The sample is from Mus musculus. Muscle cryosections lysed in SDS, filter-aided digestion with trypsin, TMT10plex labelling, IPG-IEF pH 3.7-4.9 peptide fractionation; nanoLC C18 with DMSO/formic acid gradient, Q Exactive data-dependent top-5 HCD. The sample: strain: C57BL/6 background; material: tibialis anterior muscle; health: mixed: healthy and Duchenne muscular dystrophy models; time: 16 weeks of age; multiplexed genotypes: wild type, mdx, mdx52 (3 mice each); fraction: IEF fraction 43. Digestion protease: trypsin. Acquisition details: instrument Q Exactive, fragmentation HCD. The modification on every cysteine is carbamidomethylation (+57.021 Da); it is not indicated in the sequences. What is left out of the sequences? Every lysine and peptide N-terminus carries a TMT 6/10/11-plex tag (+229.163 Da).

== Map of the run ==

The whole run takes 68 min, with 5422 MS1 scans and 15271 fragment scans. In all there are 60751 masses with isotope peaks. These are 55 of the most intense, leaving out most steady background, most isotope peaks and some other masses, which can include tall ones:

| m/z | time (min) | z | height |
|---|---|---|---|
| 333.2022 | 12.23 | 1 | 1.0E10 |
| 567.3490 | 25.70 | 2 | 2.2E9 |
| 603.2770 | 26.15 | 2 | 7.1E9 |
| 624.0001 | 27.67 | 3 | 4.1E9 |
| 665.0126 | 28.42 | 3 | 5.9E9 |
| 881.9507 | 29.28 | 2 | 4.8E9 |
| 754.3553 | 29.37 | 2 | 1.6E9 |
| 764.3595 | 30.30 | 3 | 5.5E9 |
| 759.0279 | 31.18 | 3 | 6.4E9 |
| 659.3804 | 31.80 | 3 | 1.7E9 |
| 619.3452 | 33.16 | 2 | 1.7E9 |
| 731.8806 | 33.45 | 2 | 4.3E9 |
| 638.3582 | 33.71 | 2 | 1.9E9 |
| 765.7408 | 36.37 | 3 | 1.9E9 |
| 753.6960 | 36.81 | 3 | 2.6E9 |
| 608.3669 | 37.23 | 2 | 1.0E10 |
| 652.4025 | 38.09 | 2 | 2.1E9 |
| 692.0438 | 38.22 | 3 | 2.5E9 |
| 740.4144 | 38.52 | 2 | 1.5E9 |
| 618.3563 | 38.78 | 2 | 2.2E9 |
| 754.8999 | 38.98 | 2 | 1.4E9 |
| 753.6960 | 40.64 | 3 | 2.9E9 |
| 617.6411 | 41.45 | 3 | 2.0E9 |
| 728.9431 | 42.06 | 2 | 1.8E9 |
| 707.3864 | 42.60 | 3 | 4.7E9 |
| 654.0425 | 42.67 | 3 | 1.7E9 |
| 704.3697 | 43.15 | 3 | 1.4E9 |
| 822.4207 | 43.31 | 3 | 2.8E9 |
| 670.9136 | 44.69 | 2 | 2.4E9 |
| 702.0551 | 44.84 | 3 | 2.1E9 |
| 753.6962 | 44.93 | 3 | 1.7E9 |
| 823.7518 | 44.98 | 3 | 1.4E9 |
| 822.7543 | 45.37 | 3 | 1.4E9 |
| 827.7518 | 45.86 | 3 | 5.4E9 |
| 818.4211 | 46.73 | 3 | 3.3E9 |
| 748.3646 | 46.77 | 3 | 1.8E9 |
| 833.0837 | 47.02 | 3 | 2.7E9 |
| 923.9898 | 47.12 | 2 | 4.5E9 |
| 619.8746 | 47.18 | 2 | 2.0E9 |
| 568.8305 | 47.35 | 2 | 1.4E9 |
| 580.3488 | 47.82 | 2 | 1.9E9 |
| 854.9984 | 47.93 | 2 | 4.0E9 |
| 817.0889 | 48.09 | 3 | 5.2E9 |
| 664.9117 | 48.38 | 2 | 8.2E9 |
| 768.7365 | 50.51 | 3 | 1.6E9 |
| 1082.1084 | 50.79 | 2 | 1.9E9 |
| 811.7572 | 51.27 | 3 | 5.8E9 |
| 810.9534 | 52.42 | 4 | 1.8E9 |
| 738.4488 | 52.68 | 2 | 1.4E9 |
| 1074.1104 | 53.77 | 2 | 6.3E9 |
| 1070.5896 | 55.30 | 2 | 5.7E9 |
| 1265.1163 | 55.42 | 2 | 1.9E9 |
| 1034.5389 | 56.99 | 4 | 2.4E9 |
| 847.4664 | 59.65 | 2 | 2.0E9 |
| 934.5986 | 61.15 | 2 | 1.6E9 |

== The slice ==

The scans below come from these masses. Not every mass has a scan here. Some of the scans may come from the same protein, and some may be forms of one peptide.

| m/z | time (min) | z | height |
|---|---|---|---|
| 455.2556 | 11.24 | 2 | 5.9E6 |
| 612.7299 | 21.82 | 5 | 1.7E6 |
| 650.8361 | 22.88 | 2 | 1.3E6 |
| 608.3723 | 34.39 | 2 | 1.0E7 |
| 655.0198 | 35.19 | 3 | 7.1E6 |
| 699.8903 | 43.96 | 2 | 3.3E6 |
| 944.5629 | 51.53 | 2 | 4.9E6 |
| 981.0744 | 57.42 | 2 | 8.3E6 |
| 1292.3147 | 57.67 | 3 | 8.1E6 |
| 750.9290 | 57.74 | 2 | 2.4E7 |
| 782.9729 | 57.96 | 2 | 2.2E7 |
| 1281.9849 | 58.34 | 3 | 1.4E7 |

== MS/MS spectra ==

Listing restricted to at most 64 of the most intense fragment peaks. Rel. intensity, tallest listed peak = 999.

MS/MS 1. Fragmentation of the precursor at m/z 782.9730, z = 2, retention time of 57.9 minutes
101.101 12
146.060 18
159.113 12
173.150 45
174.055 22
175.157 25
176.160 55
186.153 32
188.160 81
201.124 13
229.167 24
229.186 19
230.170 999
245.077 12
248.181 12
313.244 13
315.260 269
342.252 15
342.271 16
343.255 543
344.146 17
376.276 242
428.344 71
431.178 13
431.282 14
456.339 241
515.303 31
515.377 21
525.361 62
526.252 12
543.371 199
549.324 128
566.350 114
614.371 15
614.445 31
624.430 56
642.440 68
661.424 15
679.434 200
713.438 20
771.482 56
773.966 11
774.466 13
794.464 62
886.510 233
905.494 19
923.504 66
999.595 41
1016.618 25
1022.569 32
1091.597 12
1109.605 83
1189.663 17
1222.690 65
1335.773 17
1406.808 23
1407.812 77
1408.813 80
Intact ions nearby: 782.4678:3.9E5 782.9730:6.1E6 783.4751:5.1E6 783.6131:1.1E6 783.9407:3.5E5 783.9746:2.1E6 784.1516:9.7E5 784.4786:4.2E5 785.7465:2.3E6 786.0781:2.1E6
Fragment annotation:
y1 +K 376.276
y2 +W[Trp->Kynurenin] 566.350
y3 +L 679.434
y4 +D 794.464
y5 +E 923.504
y6 +V 1022.569
y7 +S 1109.605
y8 +I 1222.690
b1 +L 343.255
b2 +I 456.339
b3 +S 543.371
b4 +V 642.440
b5 +E 771.482
b6 +D 886.510
b7 +L 999.595
b8 +W[Trp->Kynurenin] 1189.663
y2-17 549.324
y3-18 661.424
y5-18 905.494
y7-18 1091.597
b3-18 525.361
b4-18 624.430
a1 315.260
a2 428.344
a3 515.377
a4 614.445
p-18(2+) 773.966
p-17(2+) 774.466
internal IS 201.124
internal ED 245.077
internal VED 344.146
internal SVED 431.178
whole tag 230.170
Proposed peptide: LISVEDLW[Trp->Kynurenin]K (confidence 0.90)

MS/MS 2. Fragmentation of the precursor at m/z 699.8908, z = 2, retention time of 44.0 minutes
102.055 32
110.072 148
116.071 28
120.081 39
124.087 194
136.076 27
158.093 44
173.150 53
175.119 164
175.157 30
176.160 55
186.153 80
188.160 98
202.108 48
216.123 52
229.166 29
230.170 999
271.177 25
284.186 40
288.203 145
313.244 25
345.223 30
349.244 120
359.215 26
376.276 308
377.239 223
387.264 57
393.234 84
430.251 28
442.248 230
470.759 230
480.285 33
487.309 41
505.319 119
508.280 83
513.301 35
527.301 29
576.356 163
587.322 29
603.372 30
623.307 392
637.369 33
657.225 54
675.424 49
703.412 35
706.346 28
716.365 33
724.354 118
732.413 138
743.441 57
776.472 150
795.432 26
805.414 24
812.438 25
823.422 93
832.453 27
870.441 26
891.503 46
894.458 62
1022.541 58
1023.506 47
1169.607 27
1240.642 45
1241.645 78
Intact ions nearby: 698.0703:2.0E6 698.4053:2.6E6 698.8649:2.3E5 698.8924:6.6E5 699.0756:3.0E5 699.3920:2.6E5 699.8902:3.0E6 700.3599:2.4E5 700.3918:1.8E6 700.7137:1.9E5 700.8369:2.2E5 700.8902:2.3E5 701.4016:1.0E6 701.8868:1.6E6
Fragment annotation:
y1 +K 376.276
y2 +E 505.319
y3 +A 576.356
y4 +V 675.424
y5 +T 776.472
y6 +D 891.503
y7 +M 1022.541
b1 +F 377.239
b2 +M 508.280
b3 +D 623.307
b4 +T 724.354
b5 +V 823.422
b6 +A 894.458
b7 +E 1023.506
y2-18 487.309
b4-18 706.346
b5-18 805.414
a1 349.244
a2 480.285
a5 795.432
immonium E 102.055
immonium F 120.081
whole tag 230.170
Proposed peptide: FMDTVAEK (confidence 0.99)

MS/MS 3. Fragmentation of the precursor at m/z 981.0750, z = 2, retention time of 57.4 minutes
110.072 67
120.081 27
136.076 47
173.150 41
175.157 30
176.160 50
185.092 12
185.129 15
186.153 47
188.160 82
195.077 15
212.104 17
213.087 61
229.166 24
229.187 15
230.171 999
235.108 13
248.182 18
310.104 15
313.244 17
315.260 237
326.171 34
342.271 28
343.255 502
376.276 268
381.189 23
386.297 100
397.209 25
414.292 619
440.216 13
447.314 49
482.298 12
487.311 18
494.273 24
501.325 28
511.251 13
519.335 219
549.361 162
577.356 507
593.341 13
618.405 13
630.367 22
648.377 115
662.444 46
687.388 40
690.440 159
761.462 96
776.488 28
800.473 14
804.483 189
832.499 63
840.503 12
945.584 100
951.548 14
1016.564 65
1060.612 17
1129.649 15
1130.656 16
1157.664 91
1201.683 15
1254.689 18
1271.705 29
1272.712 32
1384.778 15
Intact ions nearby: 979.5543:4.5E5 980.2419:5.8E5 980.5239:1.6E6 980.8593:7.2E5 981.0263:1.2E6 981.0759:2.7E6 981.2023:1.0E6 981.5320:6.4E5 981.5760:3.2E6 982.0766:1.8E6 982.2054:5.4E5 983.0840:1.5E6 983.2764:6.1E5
Fragment annotation:
y1 +K 376.276
y2 +E[Methyl] 519.335
y3 +E 648.377
y4 +L 761.462
y5 +A 832.499
y6 +L 945.584
y7 +D 1060.612
y8 +P 1157.664
y9 +N 1271.705
y10 +I 1384.778
b1 +L 343.255
b2 +A 414.292
b3 +Y 577.356
b4 +I 690.440
b5 +N 804.483
b7 +PD 1016.564
b8 +L 1129.649
y2-18 501.325
y3-18 630.367
y9-17 1254.689
a1 315.260
a2 386.297
a3 549.361
a4 662.444
a5 776.488
internal PD-28 185.092
internal LA 185.129
internal NP 212.104
internal PD 213.087
internal AY 235.108
internal PDL 326.171
internal PDLA 397.209
internal INPD 440.216
immonium Y 136.076
whole tag 230.171
b8 M+1 1130.656
y9 M+1 1272.712
Proposed peptide: LAYINPDLALEE[Methyl]K (confidence 0.90)

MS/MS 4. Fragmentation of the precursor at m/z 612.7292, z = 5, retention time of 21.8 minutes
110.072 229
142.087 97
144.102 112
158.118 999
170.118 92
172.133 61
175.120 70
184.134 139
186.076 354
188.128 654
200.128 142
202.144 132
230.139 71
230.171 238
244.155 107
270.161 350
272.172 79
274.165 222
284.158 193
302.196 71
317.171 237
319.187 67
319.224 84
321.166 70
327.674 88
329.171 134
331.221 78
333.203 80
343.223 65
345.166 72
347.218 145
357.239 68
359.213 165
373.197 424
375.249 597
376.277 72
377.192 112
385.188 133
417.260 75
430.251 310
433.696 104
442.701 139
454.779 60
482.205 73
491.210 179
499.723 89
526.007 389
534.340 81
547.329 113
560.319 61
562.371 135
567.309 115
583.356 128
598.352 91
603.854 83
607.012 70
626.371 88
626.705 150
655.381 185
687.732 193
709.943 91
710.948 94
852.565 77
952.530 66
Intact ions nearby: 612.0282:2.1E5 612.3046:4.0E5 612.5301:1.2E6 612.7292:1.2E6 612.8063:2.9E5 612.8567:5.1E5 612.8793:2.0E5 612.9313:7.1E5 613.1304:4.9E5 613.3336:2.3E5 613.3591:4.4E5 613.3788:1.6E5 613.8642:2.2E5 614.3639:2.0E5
Fragment annotation:
y1 +K 376.277
y8(3+) 526.007
y10(3+) +GD 583.356
y11(3+) +E 626.371
y12(3+) +S 655.381
y13(3+) +P 687.732
b1 +E 359.213
b2 +A 430.251
b3 +H 567.309
b3(2+) 284.158
b4(2+) +S 327.674
b5(2+) +D 385.188
b6(2+) +D 442.701
b7(2+) +N 499.723
y2-18(2+) 244.155
b6-18(2+) 433.696
b7-17(2+) 491.210
a1 331.221
immonium H 110.072
whole tag 230.171
y11(3+) M+1 626.705
Proposed peptide: EAHSDDNPSEGDGAVKKEEK via the M+1 peak (confidence 0.99)

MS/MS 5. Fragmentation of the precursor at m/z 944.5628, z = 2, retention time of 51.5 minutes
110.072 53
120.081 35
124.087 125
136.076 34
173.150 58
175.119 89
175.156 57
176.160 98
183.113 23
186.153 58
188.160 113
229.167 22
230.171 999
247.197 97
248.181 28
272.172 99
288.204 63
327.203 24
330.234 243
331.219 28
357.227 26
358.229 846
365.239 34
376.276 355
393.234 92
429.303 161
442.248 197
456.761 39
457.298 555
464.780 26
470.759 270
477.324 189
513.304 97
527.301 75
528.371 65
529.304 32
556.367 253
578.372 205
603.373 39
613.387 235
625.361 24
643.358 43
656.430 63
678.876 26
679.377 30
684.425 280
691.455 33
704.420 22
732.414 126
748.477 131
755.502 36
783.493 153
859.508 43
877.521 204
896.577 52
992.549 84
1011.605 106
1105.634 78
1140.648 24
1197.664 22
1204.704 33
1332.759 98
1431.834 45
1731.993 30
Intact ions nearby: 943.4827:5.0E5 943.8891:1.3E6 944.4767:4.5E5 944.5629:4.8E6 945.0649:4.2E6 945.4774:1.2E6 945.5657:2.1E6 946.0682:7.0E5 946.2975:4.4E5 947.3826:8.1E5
Fragment annotation:
y1 +K 376.276
y2 +T 477.324
y3 +T 578.372
y4 +L 691.455
y5 +G 748.477
y6 +E 877.521
y7 +D 992.549
y8 +I 1105.634
y9 +V 1204.704
y11 +GA 1332.759
y12 +V 1431.834
b1 +Q 358.229
b2 +V 457.298
b3 +V 556.367
b4 +G 613.387
b5 +A 684.425
b6 +V 783.493
b7 +I 896.577
b8 +D 1011.605
b9 +E 1140.648
b10 +G 1197.664
y6-18 859.508
a1 330.234
a2 429.303
a3 528.371
a5 656.430
a6 755.502
internal VVGA 327.203
whole tag 230.171
Proposed peptide: QVVGAVIDEGLTTK (confidence 0.99)

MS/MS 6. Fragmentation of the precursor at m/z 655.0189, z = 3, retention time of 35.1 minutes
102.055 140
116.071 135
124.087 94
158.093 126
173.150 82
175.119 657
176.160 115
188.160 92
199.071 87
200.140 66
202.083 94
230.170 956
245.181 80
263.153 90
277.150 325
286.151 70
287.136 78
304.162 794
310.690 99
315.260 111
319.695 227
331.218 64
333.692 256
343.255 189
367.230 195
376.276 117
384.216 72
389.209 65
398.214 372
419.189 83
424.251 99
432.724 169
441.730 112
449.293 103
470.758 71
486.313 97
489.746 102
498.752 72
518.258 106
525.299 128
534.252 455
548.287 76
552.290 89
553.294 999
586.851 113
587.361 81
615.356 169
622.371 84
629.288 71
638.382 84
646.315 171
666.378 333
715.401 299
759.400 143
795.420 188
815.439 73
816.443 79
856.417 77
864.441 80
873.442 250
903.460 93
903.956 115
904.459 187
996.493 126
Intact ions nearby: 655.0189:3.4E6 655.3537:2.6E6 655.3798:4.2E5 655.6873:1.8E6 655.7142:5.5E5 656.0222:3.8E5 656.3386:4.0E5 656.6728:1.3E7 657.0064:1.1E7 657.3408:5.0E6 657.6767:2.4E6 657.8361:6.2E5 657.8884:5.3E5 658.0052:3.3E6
Fragment annotation:
y1 +R 175.119
y2 +E 304.162
y4 +E[Methyl]S 534.252
b1 +L 343.255
b2 +E[Methyl] 486.313
b3 +E 615.356
b5 +AE 815.439
b6(2+) +K 586.851
b7(2+) +A 622.371
b9(2+) +AD 715.401
y1-17 158.093
y2-18 286.151
y2-17 287.136
a1 315.260
a3 587.361
immonium E 102.055
whole tag 230.170
Proposed peptide: LE[Methyl]EAEKAADE[Methyl]SER (confidence 0.85)

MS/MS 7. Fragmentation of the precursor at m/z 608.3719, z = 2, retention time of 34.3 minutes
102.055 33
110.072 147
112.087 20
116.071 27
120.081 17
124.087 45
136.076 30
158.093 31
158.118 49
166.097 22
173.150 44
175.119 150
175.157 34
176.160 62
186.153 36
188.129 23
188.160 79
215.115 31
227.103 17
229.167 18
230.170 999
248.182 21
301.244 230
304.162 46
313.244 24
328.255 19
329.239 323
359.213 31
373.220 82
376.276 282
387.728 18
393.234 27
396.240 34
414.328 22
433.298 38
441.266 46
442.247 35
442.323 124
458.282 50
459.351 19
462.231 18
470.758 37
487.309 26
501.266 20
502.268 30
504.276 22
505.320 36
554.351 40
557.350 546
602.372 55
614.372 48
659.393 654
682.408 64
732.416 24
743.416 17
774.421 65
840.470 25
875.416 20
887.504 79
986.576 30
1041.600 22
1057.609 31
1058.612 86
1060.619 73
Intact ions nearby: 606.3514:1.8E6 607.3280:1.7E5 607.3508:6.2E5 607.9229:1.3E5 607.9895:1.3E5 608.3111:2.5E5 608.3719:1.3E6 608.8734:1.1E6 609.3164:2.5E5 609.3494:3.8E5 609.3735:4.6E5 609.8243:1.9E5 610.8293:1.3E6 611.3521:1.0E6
Fragment annotation:
y1 +K 376.276
y2 +E 505.320
y3 +P 602.372
y4 +G 659.393
y5 +D 774.421
y6 +L 887.504
b1 +V 329.239
b2 +L 442.323
b3 +D 557.350
b4 +G 614.372
b6 +PE 840.470
y2-18 487.309
a1 301.244
a2 414.328
internal PE 227.103
immonium E 102.055
whole tag 230.170
Proposed peptide: VLDGPEK (confidence 0.98)

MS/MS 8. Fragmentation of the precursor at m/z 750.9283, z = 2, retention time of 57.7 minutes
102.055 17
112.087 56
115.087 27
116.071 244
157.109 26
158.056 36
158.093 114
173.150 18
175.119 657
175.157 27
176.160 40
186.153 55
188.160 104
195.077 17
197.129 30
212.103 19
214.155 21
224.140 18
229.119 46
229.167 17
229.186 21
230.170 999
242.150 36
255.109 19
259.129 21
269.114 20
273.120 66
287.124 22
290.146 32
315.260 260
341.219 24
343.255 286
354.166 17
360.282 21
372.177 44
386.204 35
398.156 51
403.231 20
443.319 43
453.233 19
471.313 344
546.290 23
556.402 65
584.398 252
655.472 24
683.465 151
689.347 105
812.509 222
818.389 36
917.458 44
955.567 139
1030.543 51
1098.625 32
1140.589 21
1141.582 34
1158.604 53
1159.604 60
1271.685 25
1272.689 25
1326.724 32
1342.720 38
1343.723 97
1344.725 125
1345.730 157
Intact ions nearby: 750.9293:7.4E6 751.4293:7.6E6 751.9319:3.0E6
Fragment annotation:
y1 +R 175.119
y2 +D 290.146
y3 +L 403.231
y4 +E[Methyl] 546.290
y5 +E[Methyl] 689.347
y6 +E 818.389
y7 +V 917.458
y8 +L 1030.543
y9 +Q 1158.604
b1 +I 343.255
b2 +Q 471.313
b3 +L 584.398
b4 +V 683.465
b5 +E 812.509
b6 +E[Methyl] 955.567
b7 +E[Methyl] 1098.625
y1-18 157.109
y1-17 158.093
y2-17 273.120
y3-17 386.204
y9-18 1140.589
y9-17 1141.582
a1 315.260
a2 443.319
a3 556.402
a4 655.472
internal QL-28 214.155
internal VE 229.119
internal QL 242.150
internal E[Methyl]E[Methyl]-28 259.129
internal E[Methyl]E[Methyl]-18 269.114
internal E[Methyl]E[Methyl] 287.124
internal QLV 341.219
internal VEE[Methyl]-18 354.166
internal VEE[Methyl] 372.177
immonium E 102.055
immonium R-17 112.087
whole tag 230.170
y9 M+1 1159.604
Proposed peptide: IQLVEE[Methyl]E[Methyl]LDR (confidence 0.90)

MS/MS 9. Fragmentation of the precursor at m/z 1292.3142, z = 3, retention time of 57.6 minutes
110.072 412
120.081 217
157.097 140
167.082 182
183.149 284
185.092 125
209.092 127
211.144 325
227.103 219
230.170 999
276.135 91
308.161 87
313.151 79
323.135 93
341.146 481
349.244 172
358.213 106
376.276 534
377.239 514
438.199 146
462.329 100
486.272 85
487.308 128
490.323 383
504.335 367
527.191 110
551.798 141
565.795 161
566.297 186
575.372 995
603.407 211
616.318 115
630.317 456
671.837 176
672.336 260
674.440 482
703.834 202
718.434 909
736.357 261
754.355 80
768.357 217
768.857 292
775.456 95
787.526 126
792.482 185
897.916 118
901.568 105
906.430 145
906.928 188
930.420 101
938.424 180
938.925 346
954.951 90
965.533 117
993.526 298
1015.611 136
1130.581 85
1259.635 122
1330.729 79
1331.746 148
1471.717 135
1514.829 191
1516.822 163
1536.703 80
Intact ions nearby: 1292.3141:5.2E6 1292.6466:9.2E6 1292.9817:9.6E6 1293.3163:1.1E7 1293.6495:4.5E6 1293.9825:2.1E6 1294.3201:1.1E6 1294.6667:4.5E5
Fragment annotation:
y1 +K 376.276
y2 +Q 504.335
y3 +A 575.372
y4 +V 674.440
y5 +L 787.526
y6 +N 901.568
y7 +N 1015.611
y10 +PSM 1330.729
y12 +PS 1514.829
b1 +F 377.239
b2 +I 490.323
b3 +L 603.407
b4 +D 718.434
b5 +G 775.456
b6 +W[Dioxidation] 993.526
b7 +H 1130.581
b7(2+) 565.795
b8 +E 1259.635
b8(2+) 630.317
b9(2+) +M[Oxidation] 703.834
b10(2+) +E 768.357
b13(2+) +PEN 938.424
y2-17 487.308
a1 349.244
a2 462.329
a6 965.533
internal PS-28 157.097
internal PS-18 167.082
internal PL-28 183.149
internal PS 185.092
internal EP-18 209.092
internal PL 211.144
internal EP 227.103
internal FQ 276.135
internal QPS 313.151
internal PEN-18 323.135
internal PEN 341.146
internal PLF 358.213
internal PENP 438.199
internal PLFQ 486.272
immonium H 110.072
immonium F 120.081
whole tag 230.170
b7(2+) M+1 566.297
b10(2+) M+1 768.857
b13(2+) M+1 938.925
Proposed peptide: FILDGW[Dioxidation]HEM[Oxidation]EPENPLFQPSPSMNNLVAQK (confidence 0.90)

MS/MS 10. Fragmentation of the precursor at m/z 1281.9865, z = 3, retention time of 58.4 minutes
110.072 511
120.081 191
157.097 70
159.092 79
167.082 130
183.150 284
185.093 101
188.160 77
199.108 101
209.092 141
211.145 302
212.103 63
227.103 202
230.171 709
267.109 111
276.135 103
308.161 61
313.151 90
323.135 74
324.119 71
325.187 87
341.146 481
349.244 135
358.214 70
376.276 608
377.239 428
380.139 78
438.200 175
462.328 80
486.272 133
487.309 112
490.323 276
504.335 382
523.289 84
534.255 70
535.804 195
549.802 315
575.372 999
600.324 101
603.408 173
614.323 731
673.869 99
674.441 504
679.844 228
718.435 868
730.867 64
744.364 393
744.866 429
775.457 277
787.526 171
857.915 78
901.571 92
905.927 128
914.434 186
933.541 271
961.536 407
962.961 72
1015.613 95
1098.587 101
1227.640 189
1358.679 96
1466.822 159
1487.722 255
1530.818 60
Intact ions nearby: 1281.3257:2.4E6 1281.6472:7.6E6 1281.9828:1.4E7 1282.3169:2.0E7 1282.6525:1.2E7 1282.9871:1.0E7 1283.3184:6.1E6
Fragment annotation:
y1 +K 376.276
y2 +Q 504.335
y3 +A 575.372
y4 +V 674.441
y5 +L 787.526
y6 +N 901.571
y7 +N 1015.613
y10(2+) +PSM[Oxidation] 673.869
y12 +PS 1530.818
b1 +F 377.239
b2 +I 490.323
b3 +L 603.408
b4 +D 718.435
b5 +G 775.457
b6 +W 961.536
b7 +H 1098.587
b7(2+) 549.802
b8 +E 1227.640
b8(2+) 614.323
b9 +M 1358.679
b9(2+) 679.844
b10 +E 1487.722
b10(2+) 744.364
b13(2+) +PEN 914.434
b14(2+) +P 962.961
y2-17 487.309
y12-64 1466.822
b13-17(2+) 905.927
a1 349.244
a2 462.328
a6 933.541
internal PS-28 157.097
internal PS-18 167.082
internal PL-28 183.150
internal PS 185.093
internal EP-28 199.108
internal EP-18 209.092
internal PL 211.145
internal NP 212.103
internal EP 227.103
internal HE 267.109
internal FQ 276.135
internal QPS 313.151
internal PEN-18 323.135
internal NPL 325.187
internal PEN 341.146
internal PLF 358.214
internal PENP 438.200
internal PLFQ 486.272
immonium H 110.072
immonium F 120.081
immonium W 159.092
whole tag 230.171
b10(2+) M+1 744.866
Proposed peptide: FILDGWHEMEPENPLFQPSPSM[Oxidation]NNLVAQK via the M+1 peak (confidence 0.85) or FILDGWHEMEPENPLFQPSP[Oxidation]SMNNLVAQK via the M+1 peak (confidence 0.10)
Positional isomers that this scan does not fully resolve.

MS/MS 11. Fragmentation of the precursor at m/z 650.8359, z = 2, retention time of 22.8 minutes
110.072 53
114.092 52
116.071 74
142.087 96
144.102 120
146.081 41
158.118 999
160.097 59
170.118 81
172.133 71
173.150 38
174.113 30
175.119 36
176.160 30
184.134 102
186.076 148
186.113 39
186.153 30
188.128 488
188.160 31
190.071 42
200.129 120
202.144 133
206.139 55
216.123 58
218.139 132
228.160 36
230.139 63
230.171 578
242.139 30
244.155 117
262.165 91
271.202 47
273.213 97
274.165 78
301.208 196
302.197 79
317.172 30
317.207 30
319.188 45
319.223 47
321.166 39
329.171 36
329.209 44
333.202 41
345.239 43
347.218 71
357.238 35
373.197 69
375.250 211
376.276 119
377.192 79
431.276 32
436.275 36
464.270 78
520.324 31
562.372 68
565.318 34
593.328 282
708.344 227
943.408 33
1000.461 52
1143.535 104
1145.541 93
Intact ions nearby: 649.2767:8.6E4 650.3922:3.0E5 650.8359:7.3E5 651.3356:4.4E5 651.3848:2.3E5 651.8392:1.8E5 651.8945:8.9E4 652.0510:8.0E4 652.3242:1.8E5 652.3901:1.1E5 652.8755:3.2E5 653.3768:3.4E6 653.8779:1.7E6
Fragment annotation:
y1 +K 376.276
y3 +GC 593.328
y6 +YED 1000.461
b1 +A 301.208
b2 +Y 464.270
b4 +ED 708.344
a1 273.213
a2 436.275
a3 565.318
whole tag 230.171
Proposed peptide: AYEDGCK (confidence 0.85)

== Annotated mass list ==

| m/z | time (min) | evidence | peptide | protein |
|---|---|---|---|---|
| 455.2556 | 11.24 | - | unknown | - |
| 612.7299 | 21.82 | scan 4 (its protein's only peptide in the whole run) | EAHSDDNPSEGDGAVKKEEK via the M+1 peak | Arhgef12 (rests on one peptide) |
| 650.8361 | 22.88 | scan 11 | AYEDGCK | Stip1 |
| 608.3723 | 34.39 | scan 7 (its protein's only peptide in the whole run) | VLDGPEK | Nup210 (rests on one peptide) |
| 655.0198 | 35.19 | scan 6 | LE[Methyl]EAEKAADE[Methyl]SER | Tpm1 (or a close relative) |
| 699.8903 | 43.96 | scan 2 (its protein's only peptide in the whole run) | FMDTVAEK | Clu (rests on one peptide) |
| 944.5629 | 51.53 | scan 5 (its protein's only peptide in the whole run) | QVVGAVIDEGLTTK | Uncharacterized protein C11orf98 homolog (Q9D937) (rests on one peptide) |
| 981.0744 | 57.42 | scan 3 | LAYINPDLALEE[Methyl]K | Stip1 |
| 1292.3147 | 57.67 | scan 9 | FILDGW[Dioxidation]HEM[Oxidation]EPENPLFQPSPSMNNLVAQK | Hadh |
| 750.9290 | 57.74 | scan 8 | IQLVEE[Methyl]E[Methyl]LDR | Tpm1 (or a close relative) |
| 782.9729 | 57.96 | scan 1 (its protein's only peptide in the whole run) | LISVEDLW[Trp->Kynurenin]K | Stim1 (rests on one peptide) |
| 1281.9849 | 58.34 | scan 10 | FILDGWHEMEPENPLFQPSPSM[Oxidation]NNLVAQK via the M+1 peak (site uncertain) | Hadh |

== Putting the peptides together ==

- Scans 3 and 11: 2 peptides of Stress-induced-phosphoprotein 1 (Stip1, Q60864). These scans cover residues 57-63 and 352-364 of its 543 residues.
- Scans 6 and 8: 2 peptides of Tropomyosin alpha-1 chain (Tpm1, P58771). These scans cover residues 92-101 and 113-125 of its 284 residues. Each could also come from a close relative.